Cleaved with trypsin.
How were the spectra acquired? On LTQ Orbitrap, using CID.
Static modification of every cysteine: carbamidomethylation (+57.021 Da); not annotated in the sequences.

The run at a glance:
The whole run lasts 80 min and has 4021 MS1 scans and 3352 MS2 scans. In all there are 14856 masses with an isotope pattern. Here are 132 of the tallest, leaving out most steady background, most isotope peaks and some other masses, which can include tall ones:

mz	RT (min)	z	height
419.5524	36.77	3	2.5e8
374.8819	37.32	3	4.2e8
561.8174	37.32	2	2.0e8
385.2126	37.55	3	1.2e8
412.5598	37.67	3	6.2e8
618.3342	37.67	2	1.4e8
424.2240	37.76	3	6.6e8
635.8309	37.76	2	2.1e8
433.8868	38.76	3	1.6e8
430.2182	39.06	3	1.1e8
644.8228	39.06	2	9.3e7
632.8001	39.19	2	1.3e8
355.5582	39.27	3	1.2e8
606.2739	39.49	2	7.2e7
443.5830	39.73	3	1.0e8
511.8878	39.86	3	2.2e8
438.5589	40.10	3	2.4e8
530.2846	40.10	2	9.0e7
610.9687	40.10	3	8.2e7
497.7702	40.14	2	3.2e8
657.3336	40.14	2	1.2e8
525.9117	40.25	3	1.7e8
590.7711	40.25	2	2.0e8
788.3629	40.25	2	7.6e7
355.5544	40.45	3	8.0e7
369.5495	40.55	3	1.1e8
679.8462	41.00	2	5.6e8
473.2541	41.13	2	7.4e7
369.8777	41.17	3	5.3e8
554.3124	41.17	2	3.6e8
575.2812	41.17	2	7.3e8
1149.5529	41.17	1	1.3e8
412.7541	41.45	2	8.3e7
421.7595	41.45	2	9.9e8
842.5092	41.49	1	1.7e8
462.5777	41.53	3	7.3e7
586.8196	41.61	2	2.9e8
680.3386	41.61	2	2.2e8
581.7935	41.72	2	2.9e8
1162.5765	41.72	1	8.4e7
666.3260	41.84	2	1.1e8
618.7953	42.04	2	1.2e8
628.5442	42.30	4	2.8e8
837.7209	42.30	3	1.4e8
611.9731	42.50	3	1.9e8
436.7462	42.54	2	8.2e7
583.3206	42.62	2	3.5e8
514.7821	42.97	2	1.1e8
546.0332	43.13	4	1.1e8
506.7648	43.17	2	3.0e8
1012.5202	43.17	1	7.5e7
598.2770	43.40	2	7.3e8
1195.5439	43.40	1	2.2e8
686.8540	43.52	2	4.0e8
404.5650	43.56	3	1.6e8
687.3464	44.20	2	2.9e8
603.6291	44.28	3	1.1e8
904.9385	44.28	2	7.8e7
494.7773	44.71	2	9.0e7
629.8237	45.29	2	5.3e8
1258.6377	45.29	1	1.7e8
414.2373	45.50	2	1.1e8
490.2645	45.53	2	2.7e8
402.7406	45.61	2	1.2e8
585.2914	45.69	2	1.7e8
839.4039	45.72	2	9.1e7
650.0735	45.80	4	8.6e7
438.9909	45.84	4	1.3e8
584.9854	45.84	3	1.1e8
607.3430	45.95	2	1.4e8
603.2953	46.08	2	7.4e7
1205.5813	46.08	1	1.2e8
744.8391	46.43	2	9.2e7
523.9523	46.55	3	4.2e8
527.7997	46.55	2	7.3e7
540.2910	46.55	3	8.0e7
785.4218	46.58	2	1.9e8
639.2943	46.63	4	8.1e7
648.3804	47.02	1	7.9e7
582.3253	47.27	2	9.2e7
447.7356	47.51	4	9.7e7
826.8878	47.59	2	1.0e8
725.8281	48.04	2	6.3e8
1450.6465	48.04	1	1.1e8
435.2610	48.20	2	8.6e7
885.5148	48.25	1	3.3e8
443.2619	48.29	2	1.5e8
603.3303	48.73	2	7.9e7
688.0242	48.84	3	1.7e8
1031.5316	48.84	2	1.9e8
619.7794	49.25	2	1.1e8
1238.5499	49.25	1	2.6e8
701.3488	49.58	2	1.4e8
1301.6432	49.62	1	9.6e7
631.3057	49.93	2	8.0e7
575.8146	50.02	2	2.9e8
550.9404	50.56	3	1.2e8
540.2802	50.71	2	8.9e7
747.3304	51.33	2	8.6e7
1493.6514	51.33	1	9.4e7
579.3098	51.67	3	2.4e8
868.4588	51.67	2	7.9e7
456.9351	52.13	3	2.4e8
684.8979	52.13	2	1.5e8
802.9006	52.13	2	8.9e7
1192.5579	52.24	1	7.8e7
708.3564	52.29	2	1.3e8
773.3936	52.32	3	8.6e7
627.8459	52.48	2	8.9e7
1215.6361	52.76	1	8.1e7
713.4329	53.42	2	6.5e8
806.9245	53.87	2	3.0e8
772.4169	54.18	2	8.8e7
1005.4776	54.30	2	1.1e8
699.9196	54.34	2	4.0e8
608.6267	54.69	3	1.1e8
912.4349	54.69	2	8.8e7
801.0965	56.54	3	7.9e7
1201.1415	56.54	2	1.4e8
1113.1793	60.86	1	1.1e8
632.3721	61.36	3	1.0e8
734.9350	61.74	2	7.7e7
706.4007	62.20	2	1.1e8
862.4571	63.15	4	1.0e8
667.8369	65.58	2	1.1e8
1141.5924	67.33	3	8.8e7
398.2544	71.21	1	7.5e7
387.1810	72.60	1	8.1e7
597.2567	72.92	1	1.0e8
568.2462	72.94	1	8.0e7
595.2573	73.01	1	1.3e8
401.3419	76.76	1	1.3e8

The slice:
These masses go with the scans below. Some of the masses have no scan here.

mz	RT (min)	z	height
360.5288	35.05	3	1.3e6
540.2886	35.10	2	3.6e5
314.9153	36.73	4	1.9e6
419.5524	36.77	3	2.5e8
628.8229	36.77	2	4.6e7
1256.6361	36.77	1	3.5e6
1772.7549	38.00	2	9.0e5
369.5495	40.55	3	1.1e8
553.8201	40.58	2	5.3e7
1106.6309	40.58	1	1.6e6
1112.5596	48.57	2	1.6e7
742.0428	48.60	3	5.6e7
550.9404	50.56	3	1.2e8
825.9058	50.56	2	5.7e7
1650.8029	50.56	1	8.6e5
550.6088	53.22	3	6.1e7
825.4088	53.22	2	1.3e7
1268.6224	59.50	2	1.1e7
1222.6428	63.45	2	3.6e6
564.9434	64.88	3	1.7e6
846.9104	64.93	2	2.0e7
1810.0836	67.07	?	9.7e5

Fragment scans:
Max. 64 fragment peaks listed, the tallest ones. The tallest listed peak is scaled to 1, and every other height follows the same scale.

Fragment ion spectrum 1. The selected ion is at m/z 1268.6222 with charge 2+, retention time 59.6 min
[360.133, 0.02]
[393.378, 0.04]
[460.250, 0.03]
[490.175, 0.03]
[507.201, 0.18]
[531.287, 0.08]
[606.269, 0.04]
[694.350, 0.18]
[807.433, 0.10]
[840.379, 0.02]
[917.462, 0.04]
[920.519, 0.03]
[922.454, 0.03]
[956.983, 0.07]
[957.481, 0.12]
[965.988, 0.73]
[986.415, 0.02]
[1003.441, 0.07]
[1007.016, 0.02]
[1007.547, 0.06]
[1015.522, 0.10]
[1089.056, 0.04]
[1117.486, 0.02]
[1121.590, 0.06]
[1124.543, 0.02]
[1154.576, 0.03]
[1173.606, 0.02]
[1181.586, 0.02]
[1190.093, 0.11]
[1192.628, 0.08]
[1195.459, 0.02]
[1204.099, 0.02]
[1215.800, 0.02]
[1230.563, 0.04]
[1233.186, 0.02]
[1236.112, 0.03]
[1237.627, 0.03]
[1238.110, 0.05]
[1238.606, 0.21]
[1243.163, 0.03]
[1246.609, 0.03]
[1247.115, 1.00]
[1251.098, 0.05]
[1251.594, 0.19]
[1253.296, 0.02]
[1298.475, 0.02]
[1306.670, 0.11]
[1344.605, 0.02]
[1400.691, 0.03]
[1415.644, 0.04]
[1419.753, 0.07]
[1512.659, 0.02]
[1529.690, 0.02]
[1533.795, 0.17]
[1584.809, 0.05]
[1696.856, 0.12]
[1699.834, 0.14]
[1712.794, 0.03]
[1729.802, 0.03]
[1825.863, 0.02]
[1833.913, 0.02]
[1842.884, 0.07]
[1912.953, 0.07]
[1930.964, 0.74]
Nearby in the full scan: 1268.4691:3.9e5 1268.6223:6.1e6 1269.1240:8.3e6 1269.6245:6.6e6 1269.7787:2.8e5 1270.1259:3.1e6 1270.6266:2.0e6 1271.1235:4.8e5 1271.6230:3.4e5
Annotation: 531.287 is y4, 694.350 is y5, 807.433 is y6, 1015.522 is y18-H2O++, 1121.590 is y9, 1415.644 is b14, 1712.794 is b17-NH3, 1729.802 is b17, 1825.863 is b18-NH3, 1842.884 is b18
Likeliest peptide: (carb)-DSDAGDAGKALEELRASLYNEIR
Chance of being right: 25%

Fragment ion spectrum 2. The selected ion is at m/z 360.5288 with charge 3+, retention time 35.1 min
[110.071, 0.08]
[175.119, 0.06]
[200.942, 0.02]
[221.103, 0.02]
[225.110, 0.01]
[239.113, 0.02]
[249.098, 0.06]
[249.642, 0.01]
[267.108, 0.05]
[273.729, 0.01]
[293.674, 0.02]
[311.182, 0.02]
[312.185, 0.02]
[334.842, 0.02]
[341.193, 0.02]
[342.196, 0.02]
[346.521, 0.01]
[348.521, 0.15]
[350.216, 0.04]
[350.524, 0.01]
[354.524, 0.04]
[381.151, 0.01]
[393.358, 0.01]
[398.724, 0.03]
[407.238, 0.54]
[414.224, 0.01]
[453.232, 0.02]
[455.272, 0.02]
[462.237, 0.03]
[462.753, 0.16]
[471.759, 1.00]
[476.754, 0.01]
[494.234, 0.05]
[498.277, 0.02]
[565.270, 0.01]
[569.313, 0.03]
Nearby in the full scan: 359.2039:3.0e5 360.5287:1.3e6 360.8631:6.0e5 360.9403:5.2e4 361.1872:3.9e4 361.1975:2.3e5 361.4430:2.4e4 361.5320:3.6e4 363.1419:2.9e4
Annotation: 110.071 is imm(H), 175.119 is y1, 239.113 is a2, 249.098 is b2-H2O, 249.642 is y4-NH3++, 267.108 is b2, 293.674 is y5++, 341.193 is y3-H2O, 350.216 is y6++, 354.524 is parent-H2O+++, 381.151 is b3, 398.724 is y7-NH3++, 407.238 is y7++, 453.232 is b8++, 455.272 is int NIAR, 462.753 is y8-H2O++, 471.759 is y8++, 494.234 is b4, 498.277 is y4-NH3, 565.270 is b5, 569.313 is y5-NH3
Likeliest peptide: HENIARPSR
Chance of being right: 99%

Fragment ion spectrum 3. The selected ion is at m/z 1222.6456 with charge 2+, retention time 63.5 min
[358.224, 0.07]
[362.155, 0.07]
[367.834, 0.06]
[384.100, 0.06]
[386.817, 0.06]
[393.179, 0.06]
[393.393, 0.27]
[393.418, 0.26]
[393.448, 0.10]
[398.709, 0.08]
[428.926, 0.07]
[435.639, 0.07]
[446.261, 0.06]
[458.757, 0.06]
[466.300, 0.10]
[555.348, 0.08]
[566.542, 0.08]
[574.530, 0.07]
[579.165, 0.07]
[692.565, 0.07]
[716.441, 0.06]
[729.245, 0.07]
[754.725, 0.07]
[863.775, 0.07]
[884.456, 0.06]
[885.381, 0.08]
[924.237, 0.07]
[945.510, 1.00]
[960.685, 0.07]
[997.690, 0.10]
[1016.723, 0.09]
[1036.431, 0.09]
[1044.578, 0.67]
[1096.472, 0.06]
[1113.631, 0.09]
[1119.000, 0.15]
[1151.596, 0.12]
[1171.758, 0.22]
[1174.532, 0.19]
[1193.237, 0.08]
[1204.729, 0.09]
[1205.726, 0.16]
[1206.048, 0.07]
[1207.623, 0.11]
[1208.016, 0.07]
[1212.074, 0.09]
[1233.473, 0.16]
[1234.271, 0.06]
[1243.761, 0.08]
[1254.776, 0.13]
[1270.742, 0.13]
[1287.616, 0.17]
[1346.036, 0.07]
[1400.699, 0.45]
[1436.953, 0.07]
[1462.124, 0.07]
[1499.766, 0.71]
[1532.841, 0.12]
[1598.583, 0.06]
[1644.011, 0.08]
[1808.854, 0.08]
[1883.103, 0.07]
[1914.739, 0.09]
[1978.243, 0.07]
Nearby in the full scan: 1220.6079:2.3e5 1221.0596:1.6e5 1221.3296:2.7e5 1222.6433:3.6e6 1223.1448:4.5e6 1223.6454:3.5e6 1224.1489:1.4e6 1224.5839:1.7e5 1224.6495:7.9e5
Annotation: 945.510 is y9, 1044.578 is y10, 1151.596 is y22++, 1174.532 is b11, 1270.742 is y12, 1287.616 is b12, 1400.699 is b13, 1499.766 is b14
Likeliest peptide: (carb)-VFDGELQEGGVLIVPQNFAVAAK
Chance of being right: 35%

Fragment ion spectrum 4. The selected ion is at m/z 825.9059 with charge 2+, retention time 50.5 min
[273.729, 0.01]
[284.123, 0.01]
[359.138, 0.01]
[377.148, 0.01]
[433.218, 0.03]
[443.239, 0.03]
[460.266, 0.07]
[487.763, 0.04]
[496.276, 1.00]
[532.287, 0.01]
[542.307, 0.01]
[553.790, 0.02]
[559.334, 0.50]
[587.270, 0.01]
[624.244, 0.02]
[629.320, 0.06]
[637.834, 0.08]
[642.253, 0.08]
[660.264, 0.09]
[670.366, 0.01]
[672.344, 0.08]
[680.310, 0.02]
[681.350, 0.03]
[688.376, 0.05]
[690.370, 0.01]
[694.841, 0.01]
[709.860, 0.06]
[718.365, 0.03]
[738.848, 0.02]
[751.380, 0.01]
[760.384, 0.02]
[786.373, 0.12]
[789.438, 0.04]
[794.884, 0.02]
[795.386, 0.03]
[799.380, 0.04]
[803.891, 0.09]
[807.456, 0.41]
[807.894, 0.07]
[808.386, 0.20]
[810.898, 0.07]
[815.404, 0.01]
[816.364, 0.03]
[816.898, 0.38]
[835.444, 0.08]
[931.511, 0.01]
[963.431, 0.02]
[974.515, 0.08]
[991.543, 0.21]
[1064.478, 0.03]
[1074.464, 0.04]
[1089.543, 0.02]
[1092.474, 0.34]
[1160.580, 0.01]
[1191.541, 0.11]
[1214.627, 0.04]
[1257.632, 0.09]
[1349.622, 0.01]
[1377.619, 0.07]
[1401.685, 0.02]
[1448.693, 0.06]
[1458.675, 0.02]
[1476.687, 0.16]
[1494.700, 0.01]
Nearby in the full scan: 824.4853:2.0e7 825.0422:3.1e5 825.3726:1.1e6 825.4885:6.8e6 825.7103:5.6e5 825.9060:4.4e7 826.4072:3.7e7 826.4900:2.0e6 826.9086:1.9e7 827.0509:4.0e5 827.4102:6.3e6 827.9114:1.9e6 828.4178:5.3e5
Annotation: 284.123 is int PAD, 359.138 is b4-H2O, 377.148 is b4, 433.218 is int RFE, 443.239 is y3-NH3, 460.266 is y3, 487.763 is y7-NH3++, 496.276 is y7++, 532.287 is int RFEV, 542.307 is y4-NH3, 553.790 is y8++, 559.334 is y4, 587.270 is b11-H2O++, 629.320 is y10-NH3++, 637.834 is y10++, 642.253 is b7-H2O, 660.264 is b7, 670.366 is y5-H2O, 672.344 is y11-H2O++, 680.310 is b12-H2O++, 681.350 is y11++, 688.376 is y5, 709.860 is y12++, 738.848 is b13++, 751.380 is y13-H2O++, 760.384 is y13++, 816.364 is b8, 816.898 is parent-H2O++, 835.444 is y6, 963.431 is b9, 974.515 is y7-NH3, 991.543 is y7, 1064.478 is a10, 1074.464 is b10-H2O, 1089.543 is y8-NH3, 1092.474 is b10, 1160.580 is y9-NH3, 1191.541 is b11, 1257.632 is y10-NH3, 1349.622 is a12, 1377.619 is b12, 1401.685 is y12-NH3, 1448.693 is a13, 1458.675 is b13-H2O, 1476.687 is b13
Likeliest peptide: MTGSPADRFEVWVR
Chance of being right: 99%

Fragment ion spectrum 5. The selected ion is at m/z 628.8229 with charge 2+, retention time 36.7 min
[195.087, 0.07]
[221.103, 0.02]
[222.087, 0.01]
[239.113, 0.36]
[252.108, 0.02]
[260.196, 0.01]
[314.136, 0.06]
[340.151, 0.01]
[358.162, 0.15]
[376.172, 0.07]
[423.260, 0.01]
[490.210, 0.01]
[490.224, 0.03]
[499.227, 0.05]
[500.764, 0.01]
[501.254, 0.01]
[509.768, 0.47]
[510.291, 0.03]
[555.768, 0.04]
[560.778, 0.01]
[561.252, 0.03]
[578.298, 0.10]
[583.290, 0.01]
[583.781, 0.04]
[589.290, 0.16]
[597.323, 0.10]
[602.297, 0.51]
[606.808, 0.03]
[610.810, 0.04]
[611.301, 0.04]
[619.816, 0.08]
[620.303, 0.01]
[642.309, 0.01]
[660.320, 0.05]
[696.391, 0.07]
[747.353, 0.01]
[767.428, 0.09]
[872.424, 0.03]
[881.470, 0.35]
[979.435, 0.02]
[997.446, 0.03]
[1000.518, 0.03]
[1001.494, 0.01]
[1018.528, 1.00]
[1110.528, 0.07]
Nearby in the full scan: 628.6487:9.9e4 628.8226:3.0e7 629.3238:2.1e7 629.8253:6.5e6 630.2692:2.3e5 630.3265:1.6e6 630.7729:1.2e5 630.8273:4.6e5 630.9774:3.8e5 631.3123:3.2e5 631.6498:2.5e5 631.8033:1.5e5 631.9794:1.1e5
Annotation: 221.103 is b2-H2O, 239.113 is b2, 252.108 is int HN, 260.196 is y2, 358.162 is b3-H2O, 376.172 is b3, 423.260 is y3, 490.210 is b4, 490.224 is b9-H2O++, 499.227 is b9++, 500.764 is y9-H2O++, 501.254 is y9-NH3++, 509.768 is y9++, 510.291 is y4, 555.768 is b10++, 561.252 is b5, 578.298 is y10++, 597.323 is y5, 619.816 is parent-H2O++, 620.303 is parent-NH3++, 642.309 is b6-H2O, 660.320 is b6, 696.391 is y6, 747.353 is b7, 767.428 is y7, 881.470 is y8, 979.435 is b9-H2O, 997.446 is b9, 1000.518 is y9-H2O, 1001.494 is y9-NH3, 1018.528 is y9, 1110.528 is b10
Likeliest peptide: THHNAVSSYIK
Chance of being right: 99%

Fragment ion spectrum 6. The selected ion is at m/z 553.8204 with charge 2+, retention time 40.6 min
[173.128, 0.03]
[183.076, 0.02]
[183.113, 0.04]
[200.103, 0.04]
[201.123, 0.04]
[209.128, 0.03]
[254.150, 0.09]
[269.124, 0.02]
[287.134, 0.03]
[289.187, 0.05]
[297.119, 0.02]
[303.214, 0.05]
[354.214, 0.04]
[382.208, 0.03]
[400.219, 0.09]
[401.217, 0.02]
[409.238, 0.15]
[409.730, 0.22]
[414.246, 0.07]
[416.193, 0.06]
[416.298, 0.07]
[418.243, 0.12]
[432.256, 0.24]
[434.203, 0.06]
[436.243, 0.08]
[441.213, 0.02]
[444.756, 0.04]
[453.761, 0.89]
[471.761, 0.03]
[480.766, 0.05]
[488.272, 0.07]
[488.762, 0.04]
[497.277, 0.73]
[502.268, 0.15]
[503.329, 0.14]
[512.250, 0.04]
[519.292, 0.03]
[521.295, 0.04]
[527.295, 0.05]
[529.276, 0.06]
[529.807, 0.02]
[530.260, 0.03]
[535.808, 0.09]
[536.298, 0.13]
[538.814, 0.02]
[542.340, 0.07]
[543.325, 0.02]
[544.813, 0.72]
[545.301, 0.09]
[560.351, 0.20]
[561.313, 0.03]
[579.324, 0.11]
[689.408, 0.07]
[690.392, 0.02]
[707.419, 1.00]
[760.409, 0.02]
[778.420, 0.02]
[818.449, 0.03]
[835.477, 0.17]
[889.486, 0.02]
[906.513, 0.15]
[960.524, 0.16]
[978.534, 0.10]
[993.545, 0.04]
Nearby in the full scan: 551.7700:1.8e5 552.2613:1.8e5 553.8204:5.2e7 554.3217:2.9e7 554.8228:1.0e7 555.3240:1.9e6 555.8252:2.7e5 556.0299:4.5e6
Annotation: 173.128 is a2, 183.113 is b2-H2O, 200.103 is int AQ, 201.123 is b2, 254.150 is b3-H2O, 269.124 is int SAQ-H2O, 287.134 is int SAQ, 303.214 is y2, 354.214 is y6++, 382.208 is b4-H2O, 400.219 is b4, 409.238 is y7-H2O++, 409.730 is y7-NH3++, 414.246 is int GSLR, 416.298 is y3, 418.243 is y7++, 434.203 is int SAQF, 444.756 is y8-H2O++, 453.761 is y8++, 471.761 is b9-H2O++, 480.766 is b9++, 488.272 is y9-H2O++, 488.762 is y9-NH3++, 497.277 is y9++, 503.329 is y4, 529.276 is b5-H2O, 530.260 is b5-NH3, 542.340 is y5-H2O, 543.325 is y5-NH3, 544.813 is parent-H2O++, 545.301 is parent-NH3++, 560.351 is y5, 689.408 is y6-H2O, 690.392 is y6-NH3, 707.419 is y6, 818.449 is y7-NH3, 835.477 is y7, 889.486 is y8-NH3, 906.513 is y8, 960.524 is b9, 993.545 is y9
Likeliest peptide: LSAQFGSLRK
Chance of being right: 99%

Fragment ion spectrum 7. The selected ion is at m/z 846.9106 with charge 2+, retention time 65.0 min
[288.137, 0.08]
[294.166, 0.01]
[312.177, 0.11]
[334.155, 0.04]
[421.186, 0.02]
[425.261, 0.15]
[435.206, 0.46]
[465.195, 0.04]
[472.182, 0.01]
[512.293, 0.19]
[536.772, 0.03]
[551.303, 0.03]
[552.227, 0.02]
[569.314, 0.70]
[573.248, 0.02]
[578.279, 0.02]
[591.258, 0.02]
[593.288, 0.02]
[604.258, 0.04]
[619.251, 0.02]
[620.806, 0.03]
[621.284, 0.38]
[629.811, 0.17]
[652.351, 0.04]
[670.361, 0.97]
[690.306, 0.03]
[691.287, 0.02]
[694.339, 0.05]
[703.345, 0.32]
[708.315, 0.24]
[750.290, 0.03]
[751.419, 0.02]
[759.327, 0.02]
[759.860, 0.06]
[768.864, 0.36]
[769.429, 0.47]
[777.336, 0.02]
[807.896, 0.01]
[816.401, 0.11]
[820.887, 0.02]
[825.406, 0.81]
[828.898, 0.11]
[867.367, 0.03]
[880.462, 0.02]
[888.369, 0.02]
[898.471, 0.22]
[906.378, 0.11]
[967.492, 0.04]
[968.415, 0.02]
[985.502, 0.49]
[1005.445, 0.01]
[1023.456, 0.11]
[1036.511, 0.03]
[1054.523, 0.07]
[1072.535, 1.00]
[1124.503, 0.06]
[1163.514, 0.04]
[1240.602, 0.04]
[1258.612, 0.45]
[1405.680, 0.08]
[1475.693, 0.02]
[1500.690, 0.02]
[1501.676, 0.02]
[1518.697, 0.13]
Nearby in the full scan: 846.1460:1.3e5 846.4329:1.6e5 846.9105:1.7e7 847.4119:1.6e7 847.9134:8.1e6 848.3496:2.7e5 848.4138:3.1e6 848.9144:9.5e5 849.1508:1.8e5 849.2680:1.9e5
Annotation: 288.137 is b2, 294.166 is y2-H2O, 312.177 is y2, 334.155 is int FW, 421.186 is int FWS, 425.261 is y3, 435.206 is b3, 465.195 is int MFW, 512.293 is y4, 536.772 is y10++, 551.303 is y5-H2O, 552.227 is int MFWS, 569.314 is y5, 593.288 is a4, 620.806 is y11-H2O++, 621.284 is b4, 629.811 is y11++, 652.351 is y6-H2O, 670.361 is y6, 690.306 is b5-H2O, 694.339 is y12-H2O++, 703.345 is y12++, 708.315 is b5, 751.419 is y7-H2O, 759.860 is b13++, 768.864 is y13++, 769.429 is y7, 777.336 is b6-H2O, 880.462 is y8-H2O, 898.471 is y8, 906.378 is b7-H2O, 967.492 is y9-H2O, 985.502 is y9, 1005.445 is b8-H2O, 1023.456 is b8, 1054.523 is y10-H2O, 1072.535 is y10, 1124.503 is b9, 1163.514 is b10-H2O, 1240.602 is y11-H2O, 1258.612 is y11, 1405.680 is y12, 1500.690 is b13-H2O, 1518.697 is b13
Likeliest peptide: (carb)-LMFWSSEVTGSLHR
Chance of being right: 90%

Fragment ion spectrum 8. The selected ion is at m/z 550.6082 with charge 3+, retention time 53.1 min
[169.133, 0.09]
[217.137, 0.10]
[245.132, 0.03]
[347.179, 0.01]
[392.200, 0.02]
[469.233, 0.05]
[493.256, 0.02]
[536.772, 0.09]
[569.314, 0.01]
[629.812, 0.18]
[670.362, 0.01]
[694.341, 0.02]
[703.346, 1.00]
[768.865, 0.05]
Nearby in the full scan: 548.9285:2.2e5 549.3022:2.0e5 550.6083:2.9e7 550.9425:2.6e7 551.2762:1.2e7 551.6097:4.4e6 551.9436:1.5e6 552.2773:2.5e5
Relative to scan 7, the neutral mass is about 43.00 Da lighter. Recurring here: that scan's y5, y6, y10++, y11++, y12++ and y13++. Moved by the same mass: scan 7's b2 to 245.132, b3 to 392.200.
Annotation: 217.137 is a2, 245.132 is b2, 392.200 is b3, 469.233 is y12+++, 493.256 is y9++, 536.772 is y10++, 569.314 is y5, 629.812 is y11++, 670.362 is y6, 694.341 is y12-H2O++, 703.346 is y12++, 768.865 is y13++
Likeliest peptide: LMFWSSEVTGSLHR
Chance of being right: 99%

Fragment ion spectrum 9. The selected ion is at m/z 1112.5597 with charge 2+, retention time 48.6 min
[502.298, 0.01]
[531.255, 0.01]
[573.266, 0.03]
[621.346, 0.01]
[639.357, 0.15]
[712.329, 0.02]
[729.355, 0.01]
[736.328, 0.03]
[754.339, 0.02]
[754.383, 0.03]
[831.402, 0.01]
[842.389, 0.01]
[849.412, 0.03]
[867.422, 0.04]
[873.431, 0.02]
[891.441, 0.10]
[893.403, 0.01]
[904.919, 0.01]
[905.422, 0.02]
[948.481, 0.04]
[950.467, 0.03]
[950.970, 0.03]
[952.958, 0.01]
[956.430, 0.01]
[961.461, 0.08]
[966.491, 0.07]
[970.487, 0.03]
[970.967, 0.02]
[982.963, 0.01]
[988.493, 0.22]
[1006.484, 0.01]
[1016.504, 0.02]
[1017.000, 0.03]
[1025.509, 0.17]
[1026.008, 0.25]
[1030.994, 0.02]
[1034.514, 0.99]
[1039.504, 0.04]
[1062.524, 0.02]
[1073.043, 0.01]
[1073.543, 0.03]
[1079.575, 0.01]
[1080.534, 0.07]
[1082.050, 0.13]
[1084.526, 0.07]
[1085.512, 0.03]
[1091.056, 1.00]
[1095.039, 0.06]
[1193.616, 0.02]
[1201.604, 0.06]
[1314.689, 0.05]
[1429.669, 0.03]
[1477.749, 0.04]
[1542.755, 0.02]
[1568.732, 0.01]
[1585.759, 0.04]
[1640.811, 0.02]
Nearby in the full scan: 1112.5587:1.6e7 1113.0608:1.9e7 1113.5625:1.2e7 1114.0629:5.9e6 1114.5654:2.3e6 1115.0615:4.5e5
Annotation: 502.298 is y4, 639.357 is y5, 729.355 is b7-H2O, 754.383 is y6, 873.431 is y7-H2O, 891.441 is y7, 950.467 is y16++, 950.970 is y16++ M+1, 970.487 is y8-H2O, 982.963 is b17++, 988.493 is y8, 1025.509 is y18-H2O++, 1026.008 is y18-NH3++, 1030.994 is b18-NH3++, 1034.514 is y18++, 1039.504 is b18++, 1084.526 is y9-H2O, 1085.512 is y9-NH3, 1201.604 is y10, 1314.689 is y11, 1477.749 is y12, 1568.732 is b14-NH3, 1585.759 is b14, 1640.811 is y13
Likeliest peptide: (carb)-IPAGTTYYLVNPHDHQNLK
Chance of being right: 85%

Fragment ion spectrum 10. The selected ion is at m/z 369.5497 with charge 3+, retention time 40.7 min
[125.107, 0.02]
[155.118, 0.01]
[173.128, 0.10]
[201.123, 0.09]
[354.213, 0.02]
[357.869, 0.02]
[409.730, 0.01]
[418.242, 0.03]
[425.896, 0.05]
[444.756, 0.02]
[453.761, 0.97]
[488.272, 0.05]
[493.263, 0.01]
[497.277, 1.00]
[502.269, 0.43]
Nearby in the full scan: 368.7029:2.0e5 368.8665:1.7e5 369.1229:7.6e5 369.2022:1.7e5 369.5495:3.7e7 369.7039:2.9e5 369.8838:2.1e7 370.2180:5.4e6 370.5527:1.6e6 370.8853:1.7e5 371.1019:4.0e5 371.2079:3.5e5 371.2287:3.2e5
Same neutral mass as scan 6, at another charge and at about the same time. Recurring here: that scan's b2, y6++, y7++, y8++ and y9++.
Annotation: 173.128 is a2, 201.123 is b2, 354.213 is y6++, 409.730 is y7-NH3++, 418.242 is y7++, 444.756 is y8-H2O++, 453.761 is y8++, 488.272 is y9-H2O++, 497.277 is y9++
Likeliest peptide: LSAQFGSLRK
Chance of being right: 90%

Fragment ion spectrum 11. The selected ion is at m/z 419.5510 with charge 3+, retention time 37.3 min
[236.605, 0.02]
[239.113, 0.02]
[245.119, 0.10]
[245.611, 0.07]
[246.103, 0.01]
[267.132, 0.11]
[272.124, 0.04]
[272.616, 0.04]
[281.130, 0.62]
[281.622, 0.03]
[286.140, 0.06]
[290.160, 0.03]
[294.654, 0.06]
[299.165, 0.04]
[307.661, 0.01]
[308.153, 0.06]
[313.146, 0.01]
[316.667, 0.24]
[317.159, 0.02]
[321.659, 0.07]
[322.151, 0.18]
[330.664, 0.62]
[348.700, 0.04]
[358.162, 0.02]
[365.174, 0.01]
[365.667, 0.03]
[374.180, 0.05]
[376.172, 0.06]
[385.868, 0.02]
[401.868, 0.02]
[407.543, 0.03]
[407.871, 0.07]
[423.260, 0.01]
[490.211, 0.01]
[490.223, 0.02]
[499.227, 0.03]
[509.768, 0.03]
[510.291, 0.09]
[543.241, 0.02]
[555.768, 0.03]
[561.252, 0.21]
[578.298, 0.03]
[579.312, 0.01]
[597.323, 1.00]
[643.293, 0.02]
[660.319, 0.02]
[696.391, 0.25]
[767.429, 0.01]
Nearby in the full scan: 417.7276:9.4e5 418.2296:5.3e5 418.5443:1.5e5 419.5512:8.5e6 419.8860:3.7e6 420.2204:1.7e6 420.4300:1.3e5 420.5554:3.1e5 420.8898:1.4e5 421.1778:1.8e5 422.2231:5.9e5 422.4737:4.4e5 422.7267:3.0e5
Same neutral mass as scan 5, in a different charge state. Recurring here: that scan's b10++, y3, y4, y5, y6, y7, y9++ and y10++.
Annotation: 236.605 is b4-H2O++, 239.113 is b2, 245.611 is b4++, 272.124 is b5-H2O++, 272.616 is b5-NH3++, 281.130 is b5++, 290.160 is y5-H2O++, 299.165 is y5++, 321.659 is b6-H2O++, 322.151 is b6-NH3++, 330.664 is b6++, 348.700 is y6++, 358.162 is b3-H2O, 365.174 is b7-H2O++, 365.667 is b7-NH3++, 374.180 is b7++, 376.172 is b3, 385.868 is y10+++, 423.260 is y3, 490.211 is b4, 490.223 is b9-H2O++, 499.227 is b9++, 509.768 is y9++, 510.291 is y4, 543.241 is b5-H2O, 555.768 is b10++, 561.252 is b5, 578.298 is y10++, 579.312 is y5-H2O, 597.323 is y5, 643.293 is b6-NH3, 660.319 is b6, 696.391 is y6, 767.429 is y7
Likeliest peptide: THHNAVSSYIK
Chance of being right: 99%

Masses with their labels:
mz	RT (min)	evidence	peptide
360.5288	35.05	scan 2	HENIARPSR
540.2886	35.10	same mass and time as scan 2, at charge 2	HENIARPSR
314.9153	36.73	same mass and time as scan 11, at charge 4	THHNAVSSYIK
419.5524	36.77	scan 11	THHNAVSSYIK
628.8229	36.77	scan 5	THHNAVSSYIK
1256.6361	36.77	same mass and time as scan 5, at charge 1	THHNAVSSYIK
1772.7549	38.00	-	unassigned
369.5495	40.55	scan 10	LSAQFGSLRK
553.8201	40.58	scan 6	LSAQFGSLRK
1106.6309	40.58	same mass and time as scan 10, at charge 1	LSAQFGSLRK
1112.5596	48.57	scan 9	(carb)-IPAGTTYYLVNPHDHQNLK
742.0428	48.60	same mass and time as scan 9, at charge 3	(carb)-IPAGTTYYLVNPHDHQNLK
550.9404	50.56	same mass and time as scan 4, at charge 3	MTGSPADRFEVWVR
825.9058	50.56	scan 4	MTGSPADRFEVWVR
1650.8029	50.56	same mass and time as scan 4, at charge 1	MTGSPADRFEVWVR
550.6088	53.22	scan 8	LMFWSSEVTGSLHR
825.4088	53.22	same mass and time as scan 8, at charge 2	LMFWSSEVTGSLHR
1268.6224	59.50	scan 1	(carb)-DSDAGDAGKALEELRASLYNEIR (only a guess)
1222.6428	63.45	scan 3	(carb)-VFDGELQEGGVLIVPQNFAVAAK (only a guess)
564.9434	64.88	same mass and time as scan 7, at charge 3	(carb)-LMFWSSEVTGSLHR
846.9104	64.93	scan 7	(carb)-LMFWSSEVTGSLHR
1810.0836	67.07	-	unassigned